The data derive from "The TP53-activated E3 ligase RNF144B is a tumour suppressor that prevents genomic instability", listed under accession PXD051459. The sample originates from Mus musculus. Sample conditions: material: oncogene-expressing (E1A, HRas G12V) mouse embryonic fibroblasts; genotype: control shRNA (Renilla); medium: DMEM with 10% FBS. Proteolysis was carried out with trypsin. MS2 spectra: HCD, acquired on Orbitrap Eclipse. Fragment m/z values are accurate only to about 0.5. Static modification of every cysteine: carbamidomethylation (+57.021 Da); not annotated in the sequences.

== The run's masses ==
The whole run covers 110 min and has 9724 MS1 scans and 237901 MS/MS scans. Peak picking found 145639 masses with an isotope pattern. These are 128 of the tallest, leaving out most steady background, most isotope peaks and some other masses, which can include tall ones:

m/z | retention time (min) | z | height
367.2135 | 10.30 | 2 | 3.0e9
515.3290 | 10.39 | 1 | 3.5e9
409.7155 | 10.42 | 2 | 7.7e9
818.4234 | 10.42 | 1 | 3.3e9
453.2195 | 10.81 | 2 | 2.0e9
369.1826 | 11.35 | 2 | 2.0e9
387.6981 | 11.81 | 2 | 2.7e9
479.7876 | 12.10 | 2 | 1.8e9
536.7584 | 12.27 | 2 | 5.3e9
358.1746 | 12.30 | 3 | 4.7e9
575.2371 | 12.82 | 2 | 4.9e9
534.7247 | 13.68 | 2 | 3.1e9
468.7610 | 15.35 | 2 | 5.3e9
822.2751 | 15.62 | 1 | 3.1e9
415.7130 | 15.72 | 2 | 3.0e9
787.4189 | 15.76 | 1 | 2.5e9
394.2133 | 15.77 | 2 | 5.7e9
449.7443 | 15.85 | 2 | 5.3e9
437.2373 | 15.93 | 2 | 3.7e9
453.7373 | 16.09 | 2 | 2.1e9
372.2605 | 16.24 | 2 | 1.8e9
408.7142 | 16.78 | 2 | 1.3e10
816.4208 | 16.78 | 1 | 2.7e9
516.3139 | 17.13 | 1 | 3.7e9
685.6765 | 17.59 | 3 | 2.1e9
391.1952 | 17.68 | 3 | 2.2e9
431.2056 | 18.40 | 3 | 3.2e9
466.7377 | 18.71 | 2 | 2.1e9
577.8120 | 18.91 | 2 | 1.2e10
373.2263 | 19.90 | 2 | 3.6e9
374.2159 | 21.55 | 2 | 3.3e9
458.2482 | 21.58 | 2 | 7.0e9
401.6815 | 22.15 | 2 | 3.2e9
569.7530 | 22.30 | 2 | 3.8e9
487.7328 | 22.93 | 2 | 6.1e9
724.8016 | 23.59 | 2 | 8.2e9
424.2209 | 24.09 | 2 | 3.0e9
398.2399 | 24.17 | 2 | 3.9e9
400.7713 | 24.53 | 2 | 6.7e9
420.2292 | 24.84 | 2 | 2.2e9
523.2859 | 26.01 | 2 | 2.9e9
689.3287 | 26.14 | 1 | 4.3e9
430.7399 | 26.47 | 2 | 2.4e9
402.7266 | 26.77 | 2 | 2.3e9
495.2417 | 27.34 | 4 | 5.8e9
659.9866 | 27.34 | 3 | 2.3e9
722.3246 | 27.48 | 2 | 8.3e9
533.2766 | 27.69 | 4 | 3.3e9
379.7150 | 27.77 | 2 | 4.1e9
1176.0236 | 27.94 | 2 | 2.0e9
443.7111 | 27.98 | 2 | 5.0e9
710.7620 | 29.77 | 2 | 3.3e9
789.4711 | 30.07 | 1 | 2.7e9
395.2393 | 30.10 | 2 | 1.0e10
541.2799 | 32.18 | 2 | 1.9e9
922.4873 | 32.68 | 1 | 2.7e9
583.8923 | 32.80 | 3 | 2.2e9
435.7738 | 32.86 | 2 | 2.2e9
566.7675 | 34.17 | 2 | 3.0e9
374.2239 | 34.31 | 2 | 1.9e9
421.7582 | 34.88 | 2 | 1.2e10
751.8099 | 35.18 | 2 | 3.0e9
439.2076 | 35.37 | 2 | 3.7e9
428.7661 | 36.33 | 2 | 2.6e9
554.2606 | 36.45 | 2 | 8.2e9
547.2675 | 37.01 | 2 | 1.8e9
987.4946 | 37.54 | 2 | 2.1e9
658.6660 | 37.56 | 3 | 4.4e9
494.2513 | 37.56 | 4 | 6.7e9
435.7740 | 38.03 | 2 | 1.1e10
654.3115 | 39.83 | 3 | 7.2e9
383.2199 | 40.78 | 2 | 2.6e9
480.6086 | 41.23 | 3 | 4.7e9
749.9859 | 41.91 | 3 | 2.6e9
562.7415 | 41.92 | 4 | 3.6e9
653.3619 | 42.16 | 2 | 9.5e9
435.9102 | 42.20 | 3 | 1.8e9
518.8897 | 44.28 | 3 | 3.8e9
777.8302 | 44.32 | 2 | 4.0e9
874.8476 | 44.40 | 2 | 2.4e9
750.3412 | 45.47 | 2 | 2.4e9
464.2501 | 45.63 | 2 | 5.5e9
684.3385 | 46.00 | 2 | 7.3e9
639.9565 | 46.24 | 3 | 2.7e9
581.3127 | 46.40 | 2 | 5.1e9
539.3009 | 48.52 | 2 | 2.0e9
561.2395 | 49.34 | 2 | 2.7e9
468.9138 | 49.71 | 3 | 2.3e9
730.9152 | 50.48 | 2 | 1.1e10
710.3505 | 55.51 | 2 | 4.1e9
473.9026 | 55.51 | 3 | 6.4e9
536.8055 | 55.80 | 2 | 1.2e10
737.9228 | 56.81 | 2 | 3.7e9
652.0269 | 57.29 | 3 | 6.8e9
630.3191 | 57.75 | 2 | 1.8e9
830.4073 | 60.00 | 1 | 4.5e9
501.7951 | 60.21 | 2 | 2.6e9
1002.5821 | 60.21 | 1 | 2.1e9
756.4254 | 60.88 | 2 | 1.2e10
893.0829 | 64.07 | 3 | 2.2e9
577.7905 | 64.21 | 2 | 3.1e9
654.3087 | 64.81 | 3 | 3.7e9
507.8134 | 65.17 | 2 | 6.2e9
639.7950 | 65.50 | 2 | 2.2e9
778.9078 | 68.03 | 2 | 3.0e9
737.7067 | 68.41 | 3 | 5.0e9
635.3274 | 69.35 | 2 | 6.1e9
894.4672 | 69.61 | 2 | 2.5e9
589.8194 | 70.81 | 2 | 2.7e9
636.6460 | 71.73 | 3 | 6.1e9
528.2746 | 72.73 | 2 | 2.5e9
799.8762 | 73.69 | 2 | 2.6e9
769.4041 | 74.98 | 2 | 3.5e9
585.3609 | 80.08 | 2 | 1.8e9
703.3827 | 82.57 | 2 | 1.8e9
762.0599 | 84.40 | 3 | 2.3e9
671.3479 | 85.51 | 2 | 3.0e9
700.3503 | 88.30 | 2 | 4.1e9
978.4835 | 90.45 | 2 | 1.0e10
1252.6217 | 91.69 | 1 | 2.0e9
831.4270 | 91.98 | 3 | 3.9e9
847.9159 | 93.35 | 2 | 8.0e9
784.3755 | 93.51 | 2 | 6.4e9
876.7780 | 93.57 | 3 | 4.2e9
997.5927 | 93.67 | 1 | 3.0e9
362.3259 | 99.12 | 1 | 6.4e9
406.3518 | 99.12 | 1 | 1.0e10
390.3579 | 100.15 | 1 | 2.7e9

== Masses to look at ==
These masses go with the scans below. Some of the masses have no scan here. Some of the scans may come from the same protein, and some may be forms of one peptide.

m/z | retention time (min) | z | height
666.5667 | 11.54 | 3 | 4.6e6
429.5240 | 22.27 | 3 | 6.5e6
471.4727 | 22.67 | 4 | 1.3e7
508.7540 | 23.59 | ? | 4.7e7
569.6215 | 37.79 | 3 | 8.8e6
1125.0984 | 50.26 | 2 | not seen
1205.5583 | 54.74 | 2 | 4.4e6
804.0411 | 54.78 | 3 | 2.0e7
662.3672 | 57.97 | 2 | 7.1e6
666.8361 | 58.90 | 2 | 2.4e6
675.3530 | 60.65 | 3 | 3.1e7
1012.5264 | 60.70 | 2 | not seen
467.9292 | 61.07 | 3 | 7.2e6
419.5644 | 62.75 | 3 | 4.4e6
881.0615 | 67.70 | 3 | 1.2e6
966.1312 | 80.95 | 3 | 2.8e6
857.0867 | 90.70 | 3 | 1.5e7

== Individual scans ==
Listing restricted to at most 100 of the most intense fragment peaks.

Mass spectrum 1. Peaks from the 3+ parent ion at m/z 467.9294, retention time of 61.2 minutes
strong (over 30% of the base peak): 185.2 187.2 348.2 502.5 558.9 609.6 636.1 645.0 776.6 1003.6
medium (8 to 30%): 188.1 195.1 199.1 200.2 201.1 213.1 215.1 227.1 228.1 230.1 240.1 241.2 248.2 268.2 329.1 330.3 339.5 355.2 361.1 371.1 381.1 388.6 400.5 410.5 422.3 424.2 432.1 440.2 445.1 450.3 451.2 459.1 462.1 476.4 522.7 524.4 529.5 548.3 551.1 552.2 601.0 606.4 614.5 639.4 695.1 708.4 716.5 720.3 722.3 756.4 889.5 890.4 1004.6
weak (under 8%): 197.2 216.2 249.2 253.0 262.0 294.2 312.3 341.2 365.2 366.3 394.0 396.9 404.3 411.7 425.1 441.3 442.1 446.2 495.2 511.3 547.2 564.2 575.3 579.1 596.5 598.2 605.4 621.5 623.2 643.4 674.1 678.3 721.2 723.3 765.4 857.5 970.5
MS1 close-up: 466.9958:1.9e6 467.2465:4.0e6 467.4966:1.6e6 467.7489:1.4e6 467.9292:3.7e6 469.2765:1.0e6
Best match: LATLNIHDYLTK, firm
From: Anaphase-promoting complex subunit 1 (Anapc1, P53995)
Assigned peaks:
185.2: b2
248.2: y2
268.2: b3-H2O
361.1: y3
462.1: precursor-H2O+++
502.5: y8++
524.4: y4
558.9: y9++
609.6: y10++
621.5: y5-H2O
639.4: y5
645.0: y11++
776.6: y6
889.5: y7
890.4: y7 isotope
1003.6: y8
1004.6: y8 isotope

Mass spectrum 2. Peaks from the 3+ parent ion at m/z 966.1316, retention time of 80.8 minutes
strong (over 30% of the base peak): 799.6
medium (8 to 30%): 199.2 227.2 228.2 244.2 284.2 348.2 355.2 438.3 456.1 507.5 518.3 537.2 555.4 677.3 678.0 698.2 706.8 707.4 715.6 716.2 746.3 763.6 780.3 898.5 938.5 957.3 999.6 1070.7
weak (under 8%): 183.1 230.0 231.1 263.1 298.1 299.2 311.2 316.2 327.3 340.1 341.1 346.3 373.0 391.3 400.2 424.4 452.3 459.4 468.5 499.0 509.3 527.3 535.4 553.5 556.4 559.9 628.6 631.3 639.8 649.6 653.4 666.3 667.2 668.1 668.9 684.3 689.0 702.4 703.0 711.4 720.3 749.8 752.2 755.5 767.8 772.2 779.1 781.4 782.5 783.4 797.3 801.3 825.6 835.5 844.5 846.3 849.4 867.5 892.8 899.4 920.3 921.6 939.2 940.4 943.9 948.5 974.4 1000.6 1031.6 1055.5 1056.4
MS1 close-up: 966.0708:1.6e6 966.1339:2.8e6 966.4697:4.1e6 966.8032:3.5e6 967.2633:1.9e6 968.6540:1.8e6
Best match: QSLSHMLCDDQDLPEGATVPALGLSNK, firm
From: Elongator complex protein 2 (Elp2, Q91WG4)
Assigned peaks:
199.2: b2-NH3
244.2: y2-NH3
311.2: b3-H2O
348.2: y3
518.3: y5
631.3: y6
666.3: b6-H2O
677.3: y14++
702.4: y7
780.3: b7-NH3
781.4: b7-NH3 isotope
797.3: b7
799.6: y8
898.5: y9
899.4: y9 isotope
999.6: y10
1000.6: y10 isotope
1055.5: b9-NH3
1070.7: y11

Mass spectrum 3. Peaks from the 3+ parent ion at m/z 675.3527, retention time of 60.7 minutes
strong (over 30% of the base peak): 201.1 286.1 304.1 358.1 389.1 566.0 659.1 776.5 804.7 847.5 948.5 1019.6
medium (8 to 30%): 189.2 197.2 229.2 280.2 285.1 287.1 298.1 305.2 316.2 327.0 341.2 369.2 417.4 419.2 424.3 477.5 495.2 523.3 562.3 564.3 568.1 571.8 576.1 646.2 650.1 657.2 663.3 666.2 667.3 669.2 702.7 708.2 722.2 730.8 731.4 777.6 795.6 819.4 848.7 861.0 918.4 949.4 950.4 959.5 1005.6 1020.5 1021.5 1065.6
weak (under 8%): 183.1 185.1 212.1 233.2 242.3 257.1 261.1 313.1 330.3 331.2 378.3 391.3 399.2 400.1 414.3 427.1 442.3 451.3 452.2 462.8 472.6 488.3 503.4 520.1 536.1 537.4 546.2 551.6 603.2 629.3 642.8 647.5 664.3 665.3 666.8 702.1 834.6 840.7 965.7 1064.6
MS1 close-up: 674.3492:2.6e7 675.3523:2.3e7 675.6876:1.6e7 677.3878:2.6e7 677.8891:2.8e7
Best match: TSDIFGSPVTATAPLAHPNK, firm
From: Jupiter microtubule associated homolog 2 (Jpt2, Q6PGH2)
Assigned peaks:
189.2: b2
261.1: y2
286.1: b3-H2O
304.1: b3
341.2: y3-NH3
358.1: y3
424.3: y8++
495.2: y4
503.4: b10++
564.3: b5
659.1: y13++
702.7: y14++
730.8: y15++
776.5: y7
777.6: y7 isotope
804.7: y16++
847.5: y8
848.7: y8 isotope
861.0: y17++
948.5: y9
949.4: y9 isotope
1005.6: b10
1019.6: y10
1020.5: y10 isotope

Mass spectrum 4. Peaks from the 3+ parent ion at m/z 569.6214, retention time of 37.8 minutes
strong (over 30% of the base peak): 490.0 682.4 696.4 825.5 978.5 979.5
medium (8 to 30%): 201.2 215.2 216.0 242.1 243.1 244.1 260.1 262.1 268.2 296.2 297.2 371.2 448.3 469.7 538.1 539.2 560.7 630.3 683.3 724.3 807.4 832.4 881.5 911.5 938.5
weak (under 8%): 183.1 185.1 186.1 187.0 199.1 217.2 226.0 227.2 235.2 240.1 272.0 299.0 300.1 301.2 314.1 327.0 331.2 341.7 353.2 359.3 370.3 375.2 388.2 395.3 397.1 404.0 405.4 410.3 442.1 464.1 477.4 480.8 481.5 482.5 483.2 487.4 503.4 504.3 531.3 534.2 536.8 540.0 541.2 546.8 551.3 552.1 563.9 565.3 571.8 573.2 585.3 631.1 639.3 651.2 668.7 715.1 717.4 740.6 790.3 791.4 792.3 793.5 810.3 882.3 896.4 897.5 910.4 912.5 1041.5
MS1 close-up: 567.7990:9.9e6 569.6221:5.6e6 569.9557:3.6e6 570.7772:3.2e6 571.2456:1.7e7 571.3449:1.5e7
Best match: LEQSTAVPAQPHWDK, firm
From: Presequence protease, mitochondrial (Pitrm1, Q8K411)
Assigned peaks:
215.2: a2
243.1: b2
262.1: y2
353.2: b3-H2O
371.2: b3
448.3: y3
490.0: y8++
585.3: y4
630.3: b6
682.4: y5
683.3: y5 isotope
810.3: y6
881.5: y7
882.3: y7 isotope
897.5: b9
978.5: y8
979.5: y8 isotope

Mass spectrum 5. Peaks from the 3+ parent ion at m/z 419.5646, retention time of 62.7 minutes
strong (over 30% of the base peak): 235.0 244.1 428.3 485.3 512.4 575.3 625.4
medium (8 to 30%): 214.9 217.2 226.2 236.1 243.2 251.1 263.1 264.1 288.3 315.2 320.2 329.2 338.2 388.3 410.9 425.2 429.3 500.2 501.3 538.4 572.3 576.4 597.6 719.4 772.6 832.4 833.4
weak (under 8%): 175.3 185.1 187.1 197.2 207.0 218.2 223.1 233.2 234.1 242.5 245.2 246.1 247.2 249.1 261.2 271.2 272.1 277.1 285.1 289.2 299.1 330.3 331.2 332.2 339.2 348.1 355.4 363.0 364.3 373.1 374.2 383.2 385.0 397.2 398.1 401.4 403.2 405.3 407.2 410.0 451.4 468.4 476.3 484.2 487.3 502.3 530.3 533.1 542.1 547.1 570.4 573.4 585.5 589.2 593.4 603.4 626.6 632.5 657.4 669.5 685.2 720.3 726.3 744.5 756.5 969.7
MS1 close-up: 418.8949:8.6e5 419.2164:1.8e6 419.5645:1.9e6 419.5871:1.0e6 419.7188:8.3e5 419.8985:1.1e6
Best match: SSIHLFAWAPK, firm
From: Nik-related protein kinase (Nrk, Q9R0G8)
Assigned peaks:
226.2: y2-H2O
244.1: y2
251.1: y4++
288.3: b3
315.2: y3
407.2: b4-H2O
425.2: b4
485.3: y8++
501.3: y4
502.3: y4 isotope
538.4: b5
572.3: y5
573.4: y5 isotope
719.4: y6
720.3: y6 isotope
756.5: b7
832.4: y7
833.4: y7 isotope

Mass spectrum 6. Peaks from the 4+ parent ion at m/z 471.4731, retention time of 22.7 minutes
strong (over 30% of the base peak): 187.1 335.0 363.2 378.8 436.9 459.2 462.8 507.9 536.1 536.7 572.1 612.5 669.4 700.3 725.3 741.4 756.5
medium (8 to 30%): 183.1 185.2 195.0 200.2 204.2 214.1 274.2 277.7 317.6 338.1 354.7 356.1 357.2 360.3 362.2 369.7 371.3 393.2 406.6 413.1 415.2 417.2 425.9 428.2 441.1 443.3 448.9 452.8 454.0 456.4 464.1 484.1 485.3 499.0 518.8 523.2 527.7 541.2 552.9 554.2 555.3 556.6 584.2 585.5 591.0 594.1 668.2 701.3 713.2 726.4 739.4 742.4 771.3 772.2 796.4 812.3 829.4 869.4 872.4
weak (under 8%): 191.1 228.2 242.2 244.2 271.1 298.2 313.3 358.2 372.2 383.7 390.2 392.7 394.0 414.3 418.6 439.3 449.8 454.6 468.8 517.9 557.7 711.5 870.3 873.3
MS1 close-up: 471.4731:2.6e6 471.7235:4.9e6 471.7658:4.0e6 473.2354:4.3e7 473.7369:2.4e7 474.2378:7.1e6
Best match: AFHGAAGEAGAAFGNHGANR, firm
From: Nik-related protein kinase (Nrk, Q9R0G8)
Assigned peaks:
191.1: a2
271.1: y2-H2O
356.1: b3
360.3: y3
363.2: y7++
371.3: b8++
417.2: y4
436.9: y8++
507.9: y10++
536.7: y11++
554.2: y5
555.3: b6
572.1: y12++
612.5: b7
700.3: y15++
725.3: y7
726.4: y7 isotope
741.4: b8
742.4: b8 isotope
812.3: b9
869.4: b10
870.3: b10 isotope
872.4: y8
873.3: y8 isotope

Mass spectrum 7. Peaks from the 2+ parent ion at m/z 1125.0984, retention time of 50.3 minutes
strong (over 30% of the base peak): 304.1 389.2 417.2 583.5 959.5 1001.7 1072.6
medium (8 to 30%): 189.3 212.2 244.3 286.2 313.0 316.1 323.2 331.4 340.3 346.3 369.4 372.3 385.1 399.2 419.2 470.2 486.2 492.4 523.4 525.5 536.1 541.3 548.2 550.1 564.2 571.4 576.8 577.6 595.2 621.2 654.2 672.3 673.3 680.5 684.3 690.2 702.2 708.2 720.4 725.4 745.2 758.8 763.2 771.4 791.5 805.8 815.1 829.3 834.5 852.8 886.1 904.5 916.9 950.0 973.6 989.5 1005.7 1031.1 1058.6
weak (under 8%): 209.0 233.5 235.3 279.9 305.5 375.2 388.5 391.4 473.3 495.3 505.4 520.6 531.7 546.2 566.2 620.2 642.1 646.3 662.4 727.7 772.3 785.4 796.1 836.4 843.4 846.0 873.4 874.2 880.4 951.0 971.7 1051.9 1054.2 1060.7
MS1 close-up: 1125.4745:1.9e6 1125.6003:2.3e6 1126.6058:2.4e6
Compared with scan 3, the neutral mass is about 225.15 Da heavier. Recurring here: scan 3's b2, b3, b5 and b10. Shifted by that mass: that scan's y2 to 486.2 (y4 here), y3 to 583.5 (y5 here), y4 to 720.4 (y6 here), y7 to 1001.7 (y9 here), y8 to 1072.6 (y10 here).
Best match: TSDIFGSPVTATAPLAHPNKPK, firm
From: Jupiter microtubule associated homolog 2 (Jpt2, Q6PGH2)
Assigned peaks:
189.3: b2
244.3: y2
286.2: b3-H2O
304.1: b3
372.3: y3
389.2: a4
399.2: b4-H2O
417.2: b4
486.2: y4
546.2: b5-H2O
564.2: b5
583.5: y5
621.2: b6
690.2: b7-H2O
708.2: b7
720.4: y6
791.5: y7
815.1: y16++
904.5: b9 or y8
973.6: y19++
1001.7: y9
1005.7: b10
1031.1: y20++
1058.6: b11-H2O
1072.6: y10

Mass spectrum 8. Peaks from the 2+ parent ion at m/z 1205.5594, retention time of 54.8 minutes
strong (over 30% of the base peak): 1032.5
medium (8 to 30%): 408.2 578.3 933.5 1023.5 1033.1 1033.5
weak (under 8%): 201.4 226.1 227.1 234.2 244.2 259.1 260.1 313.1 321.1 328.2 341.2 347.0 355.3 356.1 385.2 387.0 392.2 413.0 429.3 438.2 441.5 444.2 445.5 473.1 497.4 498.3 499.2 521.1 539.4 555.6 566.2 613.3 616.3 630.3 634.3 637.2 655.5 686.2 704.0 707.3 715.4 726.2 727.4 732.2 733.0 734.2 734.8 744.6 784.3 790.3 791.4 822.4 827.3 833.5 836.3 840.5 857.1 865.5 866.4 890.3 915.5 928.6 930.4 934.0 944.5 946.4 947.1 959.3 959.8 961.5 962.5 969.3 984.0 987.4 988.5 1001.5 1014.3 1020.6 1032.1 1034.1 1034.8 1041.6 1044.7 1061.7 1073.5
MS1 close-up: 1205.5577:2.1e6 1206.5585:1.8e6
Best match: SMKPPGGESSDLFGSPEEGISSSK, firm
From: Jupiter microtubule associated homolog 2 (Jpt2, Q6PGH2)
Assigned peaks:
234.2: y2
321.1: y3
408.2: y4
444.2: b4
578.3: y6
707.3: y7
915.5: y9-H2O
933.5: y9
984.0: y20++
1020.6: y10
1023.5: y21-H2O++
1032.5: y21++
1073.5: b11

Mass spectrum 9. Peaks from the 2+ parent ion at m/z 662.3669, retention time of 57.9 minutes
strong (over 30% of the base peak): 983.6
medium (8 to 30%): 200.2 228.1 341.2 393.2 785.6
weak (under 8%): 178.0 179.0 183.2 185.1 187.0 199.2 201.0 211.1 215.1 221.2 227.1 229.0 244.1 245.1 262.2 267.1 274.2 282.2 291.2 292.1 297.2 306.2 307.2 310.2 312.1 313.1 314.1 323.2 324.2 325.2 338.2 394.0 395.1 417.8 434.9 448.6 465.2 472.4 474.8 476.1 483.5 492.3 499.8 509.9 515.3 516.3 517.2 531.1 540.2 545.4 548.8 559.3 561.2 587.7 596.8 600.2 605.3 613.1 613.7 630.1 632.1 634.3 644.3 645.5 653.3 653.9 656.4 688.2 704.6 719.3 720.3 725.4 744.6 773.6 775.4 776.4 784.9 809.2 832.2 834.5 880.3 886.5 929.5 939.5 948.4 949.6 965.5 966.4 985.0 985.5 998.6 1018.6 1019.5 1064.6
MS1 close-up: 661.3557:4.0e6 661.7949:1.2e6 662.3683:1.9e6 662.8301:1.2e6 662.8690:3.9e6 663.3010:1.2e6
Best match: NLLPTPESPVTR, firm
From: 26S proteasome regulatory subunit 6A (Psmc3, O88685)
Assigned peaks:
200.2: a2
228.1: b2
323.2: b3-H2O
324.2: b3-NH3
341.2: b3
393.2: y7++
492.3: y9++
548.8: y10++
559.3: y5
785.6: y7
886.5: y8
965.5: y9-H2O
966.4: y9-H2O isotope
983.6: y9

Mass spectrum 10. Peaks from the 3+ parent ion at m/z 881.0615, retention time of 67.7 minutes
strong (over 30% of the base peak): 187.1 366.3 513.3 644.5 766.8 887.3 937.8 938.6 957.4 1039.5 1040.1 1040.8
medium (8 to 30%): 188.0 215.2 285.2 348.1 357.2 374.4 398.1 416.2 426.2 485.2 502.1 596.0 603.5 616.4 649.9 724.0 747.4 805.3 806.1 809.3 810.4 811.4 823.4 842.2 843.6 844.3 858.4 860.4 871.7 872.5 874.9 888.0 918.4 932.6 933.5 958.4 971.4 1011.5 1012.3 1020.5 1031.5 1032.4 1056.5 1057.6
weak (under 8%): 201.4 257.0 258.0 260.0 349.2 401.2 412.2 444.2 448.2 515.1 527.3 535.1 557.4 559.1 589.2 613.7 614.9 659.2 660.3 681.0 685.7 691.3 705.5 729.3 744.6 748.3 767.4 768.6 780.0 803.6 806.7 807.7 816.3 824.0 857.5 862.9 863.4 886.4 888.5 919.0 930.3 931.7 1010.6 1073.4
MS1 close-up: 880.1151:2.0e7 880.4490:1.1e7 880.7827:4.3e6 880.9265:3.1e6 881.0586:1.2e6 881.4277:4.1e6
Best match: ARPSDTGSDEDWEYLLNSEYHR as its M+1 isotope, tentative
From: Anaphase-promoting complex subunit 1 (Anapc1, P53995), if the peptide is right
Assigned peaks:
412.2: b4
527.3: b5
659.2: b12++
691.3: y5
724.0: b13++
805.3: y6 or b14++
874.9: precursor-H2O+++
887.3: b9
918.4: y7 or b16++
1031.5: y8
1032.4: y8 isotope

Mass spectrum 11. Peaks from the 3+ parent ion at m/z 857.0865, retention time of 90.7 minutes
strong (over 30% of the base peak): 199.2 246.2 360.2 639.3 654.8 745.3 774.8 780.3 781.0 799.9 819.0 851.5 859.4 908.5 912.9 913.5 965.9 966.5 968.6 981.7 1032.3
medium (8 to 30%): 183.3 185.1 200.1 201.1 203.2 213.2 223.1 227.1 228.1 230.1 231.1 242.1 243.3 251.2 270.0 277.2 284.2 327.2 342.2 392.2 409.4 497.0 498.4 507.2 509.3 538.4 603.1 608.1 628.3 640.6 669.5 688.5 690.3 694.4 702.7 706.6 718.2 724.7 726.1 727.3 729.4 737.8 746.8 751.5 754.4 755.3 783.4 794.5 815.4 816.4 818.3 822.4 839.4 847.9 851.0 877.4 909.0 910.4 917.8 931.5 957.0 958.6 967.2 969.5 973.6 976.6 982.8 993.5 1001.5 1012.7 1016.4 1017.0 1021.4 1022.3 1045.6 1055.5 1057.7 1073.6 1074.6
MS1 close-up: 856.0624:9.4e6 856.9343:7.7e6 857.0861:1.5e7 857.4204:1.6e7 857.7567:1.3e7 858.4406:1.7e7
Best match: DDEFTHLYTLIVRPDN(deam)TYEVK, good
From: Calreticulin (Calr, P14211)
Assigned peaks:
231.1: b2
246.2: y2
360.2: b3
507.2: b4
538.4: y4
608.1: b5
639.3: y5
654.8: y16+++
724.7: y12++ or b12++
745.3: b6
754.4: y6
755.3: y6 isotope
774.8: y13++
819.0: y20+++
851.0: b14++
908.5: b15++
912.9: y15++
965.9: b16++
966.5: y8
981.7: y16++
993.5: a8
1021.4: b8
1022.3: b8 isotope
1032.3: y17++

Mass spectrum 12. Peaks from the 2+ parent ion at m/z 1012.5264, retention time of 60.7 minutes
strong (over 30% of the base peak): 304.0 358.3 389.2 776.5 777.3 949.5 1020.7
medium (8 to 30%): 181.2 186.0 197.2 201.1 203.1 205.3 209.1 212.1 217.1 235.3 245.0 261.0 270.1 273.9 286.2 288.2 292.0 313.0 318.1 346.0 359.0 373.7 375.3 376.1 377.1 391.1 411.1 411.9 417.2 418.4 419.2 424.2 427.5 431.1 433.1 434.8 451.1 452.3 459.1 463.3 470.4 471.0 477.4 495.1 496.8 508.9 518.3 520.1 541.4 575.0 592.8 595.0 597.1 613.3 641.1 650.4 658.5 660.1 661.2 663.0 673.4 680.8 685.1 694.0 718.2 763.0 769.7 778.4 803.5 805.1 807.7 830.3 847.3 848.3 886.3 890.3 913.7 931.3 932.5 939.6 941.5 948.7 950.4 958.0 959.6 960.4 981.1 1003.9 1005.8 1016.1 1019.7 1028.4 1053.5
The same neutral mass as scan 3, at another charge and at about the same time. The peaks in common include that scan's b3, y2, y3, y4, y7, y8, y9 and y10.
Best match: TSDIFGSPVTATAPLAHPNK, firm
From: Jupiter microtubule associated homolog 2 (Jpt2, Q6PGH2)
Assigned peaks:
261.0: y2
286.2: b3-H2O
304.0: b3
358.3: y3
389.2: a4
417.2: b4
495.1: y4
776.5: y7
847.3: y8
948.7: y9
1019.7: y10

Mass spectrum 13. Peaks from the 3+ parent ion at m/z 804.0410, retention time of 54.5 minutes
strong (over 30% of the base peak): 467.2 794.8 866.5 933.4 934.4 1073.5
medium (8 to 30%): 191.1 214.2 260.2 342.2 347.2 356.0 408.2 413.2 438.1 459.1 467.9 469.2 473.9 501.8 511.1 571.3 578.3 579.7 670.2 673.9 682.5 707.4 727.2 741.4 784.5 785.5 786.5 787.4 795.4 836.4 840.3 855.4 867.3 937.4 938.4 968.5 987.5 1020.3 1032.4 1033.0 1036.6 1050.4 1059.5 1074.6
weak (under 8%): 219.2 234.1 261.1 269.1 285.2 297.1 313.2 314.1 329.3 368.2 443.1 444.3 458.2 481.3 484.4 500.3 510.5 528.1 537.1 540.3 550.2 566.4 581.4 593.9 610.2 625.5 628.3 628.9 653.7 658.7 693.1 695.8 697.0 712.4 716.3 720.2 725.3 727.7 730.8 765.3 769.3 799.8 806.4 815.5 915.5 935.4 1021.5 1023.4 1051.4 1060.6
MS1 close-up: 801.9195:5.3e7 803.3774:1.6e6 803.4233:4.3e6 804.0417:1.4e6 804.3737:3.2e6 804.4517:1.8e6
The same neutral mass as scan 8, at another charge and at about the same time. Shared peaks include that scan's b11, y2, y4, y6, y7, y9, y10 and y21++.
Best match: SMKPPGGESSDLFGSPEEGISSSK, firm
From: Jupiter microtubule associated homolog 2 (Jpt2, Q6PGH2)
Assigned peaks:
191.1: a2
219.2: b2
234.1: y2
329.3: b3-H2O
347.2: b3
408.2: y4
467.2: y9++
578.3: y6
593.9: b12++
695.8: b14++
707.4: y7
784.5: b8
836.4: y8
915.5: y9-H2O
933.4: y9
934.4: y9 isotope
1020.3: y10
1032.4: y21++
1036.6: b21-H2O++
1059.5: y11-H2O
1060.6: y11-H2O isotope
1073.5: b11
1074.6: b11 isotope

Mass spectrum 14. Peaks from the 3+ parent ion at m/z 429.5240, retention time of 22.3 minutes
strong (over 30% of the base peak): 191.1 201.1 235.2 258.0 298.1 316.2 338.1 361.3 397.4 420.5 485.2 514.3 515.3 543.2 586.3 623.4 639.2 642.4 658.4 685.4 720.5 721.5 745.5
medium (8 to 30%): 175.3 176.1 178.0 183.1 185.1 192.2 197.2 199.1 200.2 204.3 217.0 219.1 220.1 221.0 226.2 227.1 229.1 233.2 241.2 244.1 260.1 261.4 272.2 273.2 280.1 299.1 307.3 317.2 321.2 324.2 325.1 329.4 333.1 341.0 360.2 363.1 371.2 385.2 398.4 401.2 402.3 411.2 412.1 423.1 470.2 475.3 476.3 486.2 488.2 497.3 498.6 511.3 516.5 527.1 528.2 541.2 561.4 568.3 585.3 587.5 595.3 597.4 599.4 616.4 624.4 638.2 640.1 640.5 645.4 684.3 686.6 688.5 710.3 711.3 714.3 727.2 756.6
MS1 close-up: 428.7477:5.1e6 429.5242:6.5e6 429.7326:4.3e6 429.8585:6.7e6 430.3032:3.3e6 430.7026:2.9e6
Best match: TRPDGN(deam)CFYR, fair
From: Ubiquitin thioesterase OTUB1 (Otub1, Q7TQI3), if the peptide is right
Assigned peaks:
258.0: b2
338.1: y2
470.2: b4
475.3: b8++
485.2: y3
486.2: y3 isotope
515.3: y8++
642.4: b6
645.4: y4

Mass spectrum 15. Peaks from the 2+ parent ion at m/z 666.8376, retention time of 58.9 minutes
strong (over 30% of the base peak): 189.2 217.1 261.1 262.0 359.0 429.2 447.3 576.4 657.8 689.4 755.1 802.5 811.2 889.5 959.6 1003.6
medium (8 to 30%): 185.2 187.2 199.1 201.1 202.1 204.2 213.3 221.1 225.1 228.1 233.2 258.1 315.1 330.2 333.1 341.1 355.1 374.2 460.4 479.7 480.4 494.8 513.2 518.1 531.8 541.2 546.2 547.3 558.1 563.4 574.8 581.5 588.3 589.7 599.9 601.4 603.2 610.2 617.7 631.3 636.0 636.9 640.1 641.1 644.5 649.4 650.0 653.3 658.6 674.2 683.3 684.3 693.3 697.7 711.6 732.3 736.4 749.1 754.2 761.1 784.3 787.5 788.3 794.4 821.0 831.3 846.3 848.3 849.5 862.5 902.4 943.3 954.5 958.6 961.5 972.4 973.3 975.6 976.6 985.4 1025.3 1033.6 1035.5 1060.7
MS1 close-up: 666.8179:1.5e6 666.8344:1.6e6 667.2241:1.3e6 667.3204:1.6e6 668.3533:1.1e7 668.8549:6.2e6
Best match: SELNSLLEGGEGK, firm
From: WD repeat-containing protein 35 (Wdr35, Q8BND3)
Assigned peaks:
189.2: a2
199.1: b2-H2O
204.2: y2
217.1: b2
330.2: b3
429.2: y5-H2O
447.3: y5
513.2: b5-H2O
576.4: y6
657.8: precursor-H2O++
689.4: y7
802.5: y8
889.5: y9
1003.6: y10

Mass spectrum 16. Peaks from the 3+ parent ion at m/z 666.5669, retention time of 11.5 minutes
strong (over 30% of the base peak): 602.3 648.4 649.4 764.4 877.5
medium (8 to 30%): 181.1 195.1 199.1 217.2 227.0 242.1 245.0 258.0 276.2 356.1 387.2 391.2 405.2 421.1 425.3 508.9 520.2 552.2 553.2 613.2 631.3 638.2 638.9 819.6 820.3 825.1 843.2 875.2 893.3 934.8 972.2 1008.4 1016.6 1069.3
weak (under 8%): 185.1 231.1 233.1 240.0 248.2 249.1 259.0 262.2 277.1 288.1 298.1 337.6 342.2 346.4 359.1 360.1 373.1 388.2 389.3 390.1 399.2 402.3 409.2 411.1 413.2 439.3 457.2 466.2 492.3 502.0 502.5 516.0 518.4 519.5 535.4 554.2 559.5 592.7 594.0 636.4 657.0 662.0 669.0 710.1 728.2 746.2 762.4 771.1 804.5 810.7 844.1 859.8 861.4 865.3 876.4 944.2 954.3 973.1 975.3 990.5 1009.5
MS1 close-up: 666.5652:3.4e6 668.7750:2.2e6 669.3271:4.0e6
Best match: EDDDDRDEDEDEEDEK, firm
From: Calreticulin (Calr, P14211)
Assigned peaks:
217.2: a2
227.0: b2-H2O
245.0: b2
276.2: y2
360.1: b3
391.2: y3
508.9: y12+++
520.2: y4
553.2: b9++
631.3: y5-H2O
649.4: y5
762.4: y12++
764.4: y6
820.3: y13++
843.2: b7-H2O
844.1: b7-H2O isotope
861.4: b7
877.5: y14++
893.3: y7
934.8: y15++
1008.4: y8
1009.5: y8 isotope

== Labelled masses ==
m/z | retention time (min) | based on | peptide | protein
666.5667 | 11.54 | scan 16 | EDDDDRDEDEDEEDEK | Calr
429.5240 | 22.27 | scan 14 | TRPDGN(deam)CFYR (uncertain) | Otub1, if the peptide is right
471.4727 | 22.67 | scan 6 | AFHGAAGEAGAAFGNHGANR | Nrk
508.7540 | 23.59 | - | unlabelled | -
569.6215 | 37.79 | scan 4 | LEQSTAVPAQPHWDK | Pitrm1
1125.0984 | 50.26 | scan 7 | TSDIFGSPVTATAPLAHPNKPK | Jpt2
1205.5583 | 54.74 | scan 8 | SMKPPGGESSDLFGSPEEGISSSK | Jpt2
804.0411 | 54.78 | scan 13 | SMKPPGGESSDLFGSPEEGISSSK | Jpt2
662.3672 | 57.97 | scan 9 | NLLPTPESPVTR | Psmc3
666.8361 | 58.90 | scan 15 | SELNSLLEGGEGK | Wdr35
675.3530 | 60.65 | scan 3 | TSDIFGSPVTATAPLAHPNK | Jpt2
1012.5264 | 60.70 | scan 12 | TSDIFGSPVTATAPLAHPNK | Jpt2
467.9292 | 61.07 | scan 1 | LATLNIHDYLTK | Anapc1
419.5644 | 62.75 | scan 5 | SSIHLFAWAPK | Nrk
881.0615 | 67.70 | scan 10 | ARPSDTGSDEDWEYLLNSEYHR as its M+1 isotope (only a guess) | Anapc1, if the peptide is right
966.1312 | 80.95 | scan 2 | QSLSHMLCDDQDLPEGATVPALGLSNK | Elp2
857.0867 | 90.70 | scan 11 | DDEFTHLYTLIVRPDN(deam)TYEVK | Calr

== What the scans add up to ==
- Scans 3, 7, 8, 12 and 13: 3 peptides of Jupiter microtubule associated homolog 2 (Jpt2, Q6PGH2). These scans cover residues 16-39 and 91-112 of its 190 residues.
- Scans 5 and 6: 2 peptides of Nik-related protein kinase (Nrk, Q9R0G8). These scans cover residues 1018-1037 and 1263-1273 of its 1455 residues.
- Scans 11 and 16: 2 peptides of Calreticulin (Calr, P14211). These scans cover residues 165-185 and 386-401 of its 416 residues.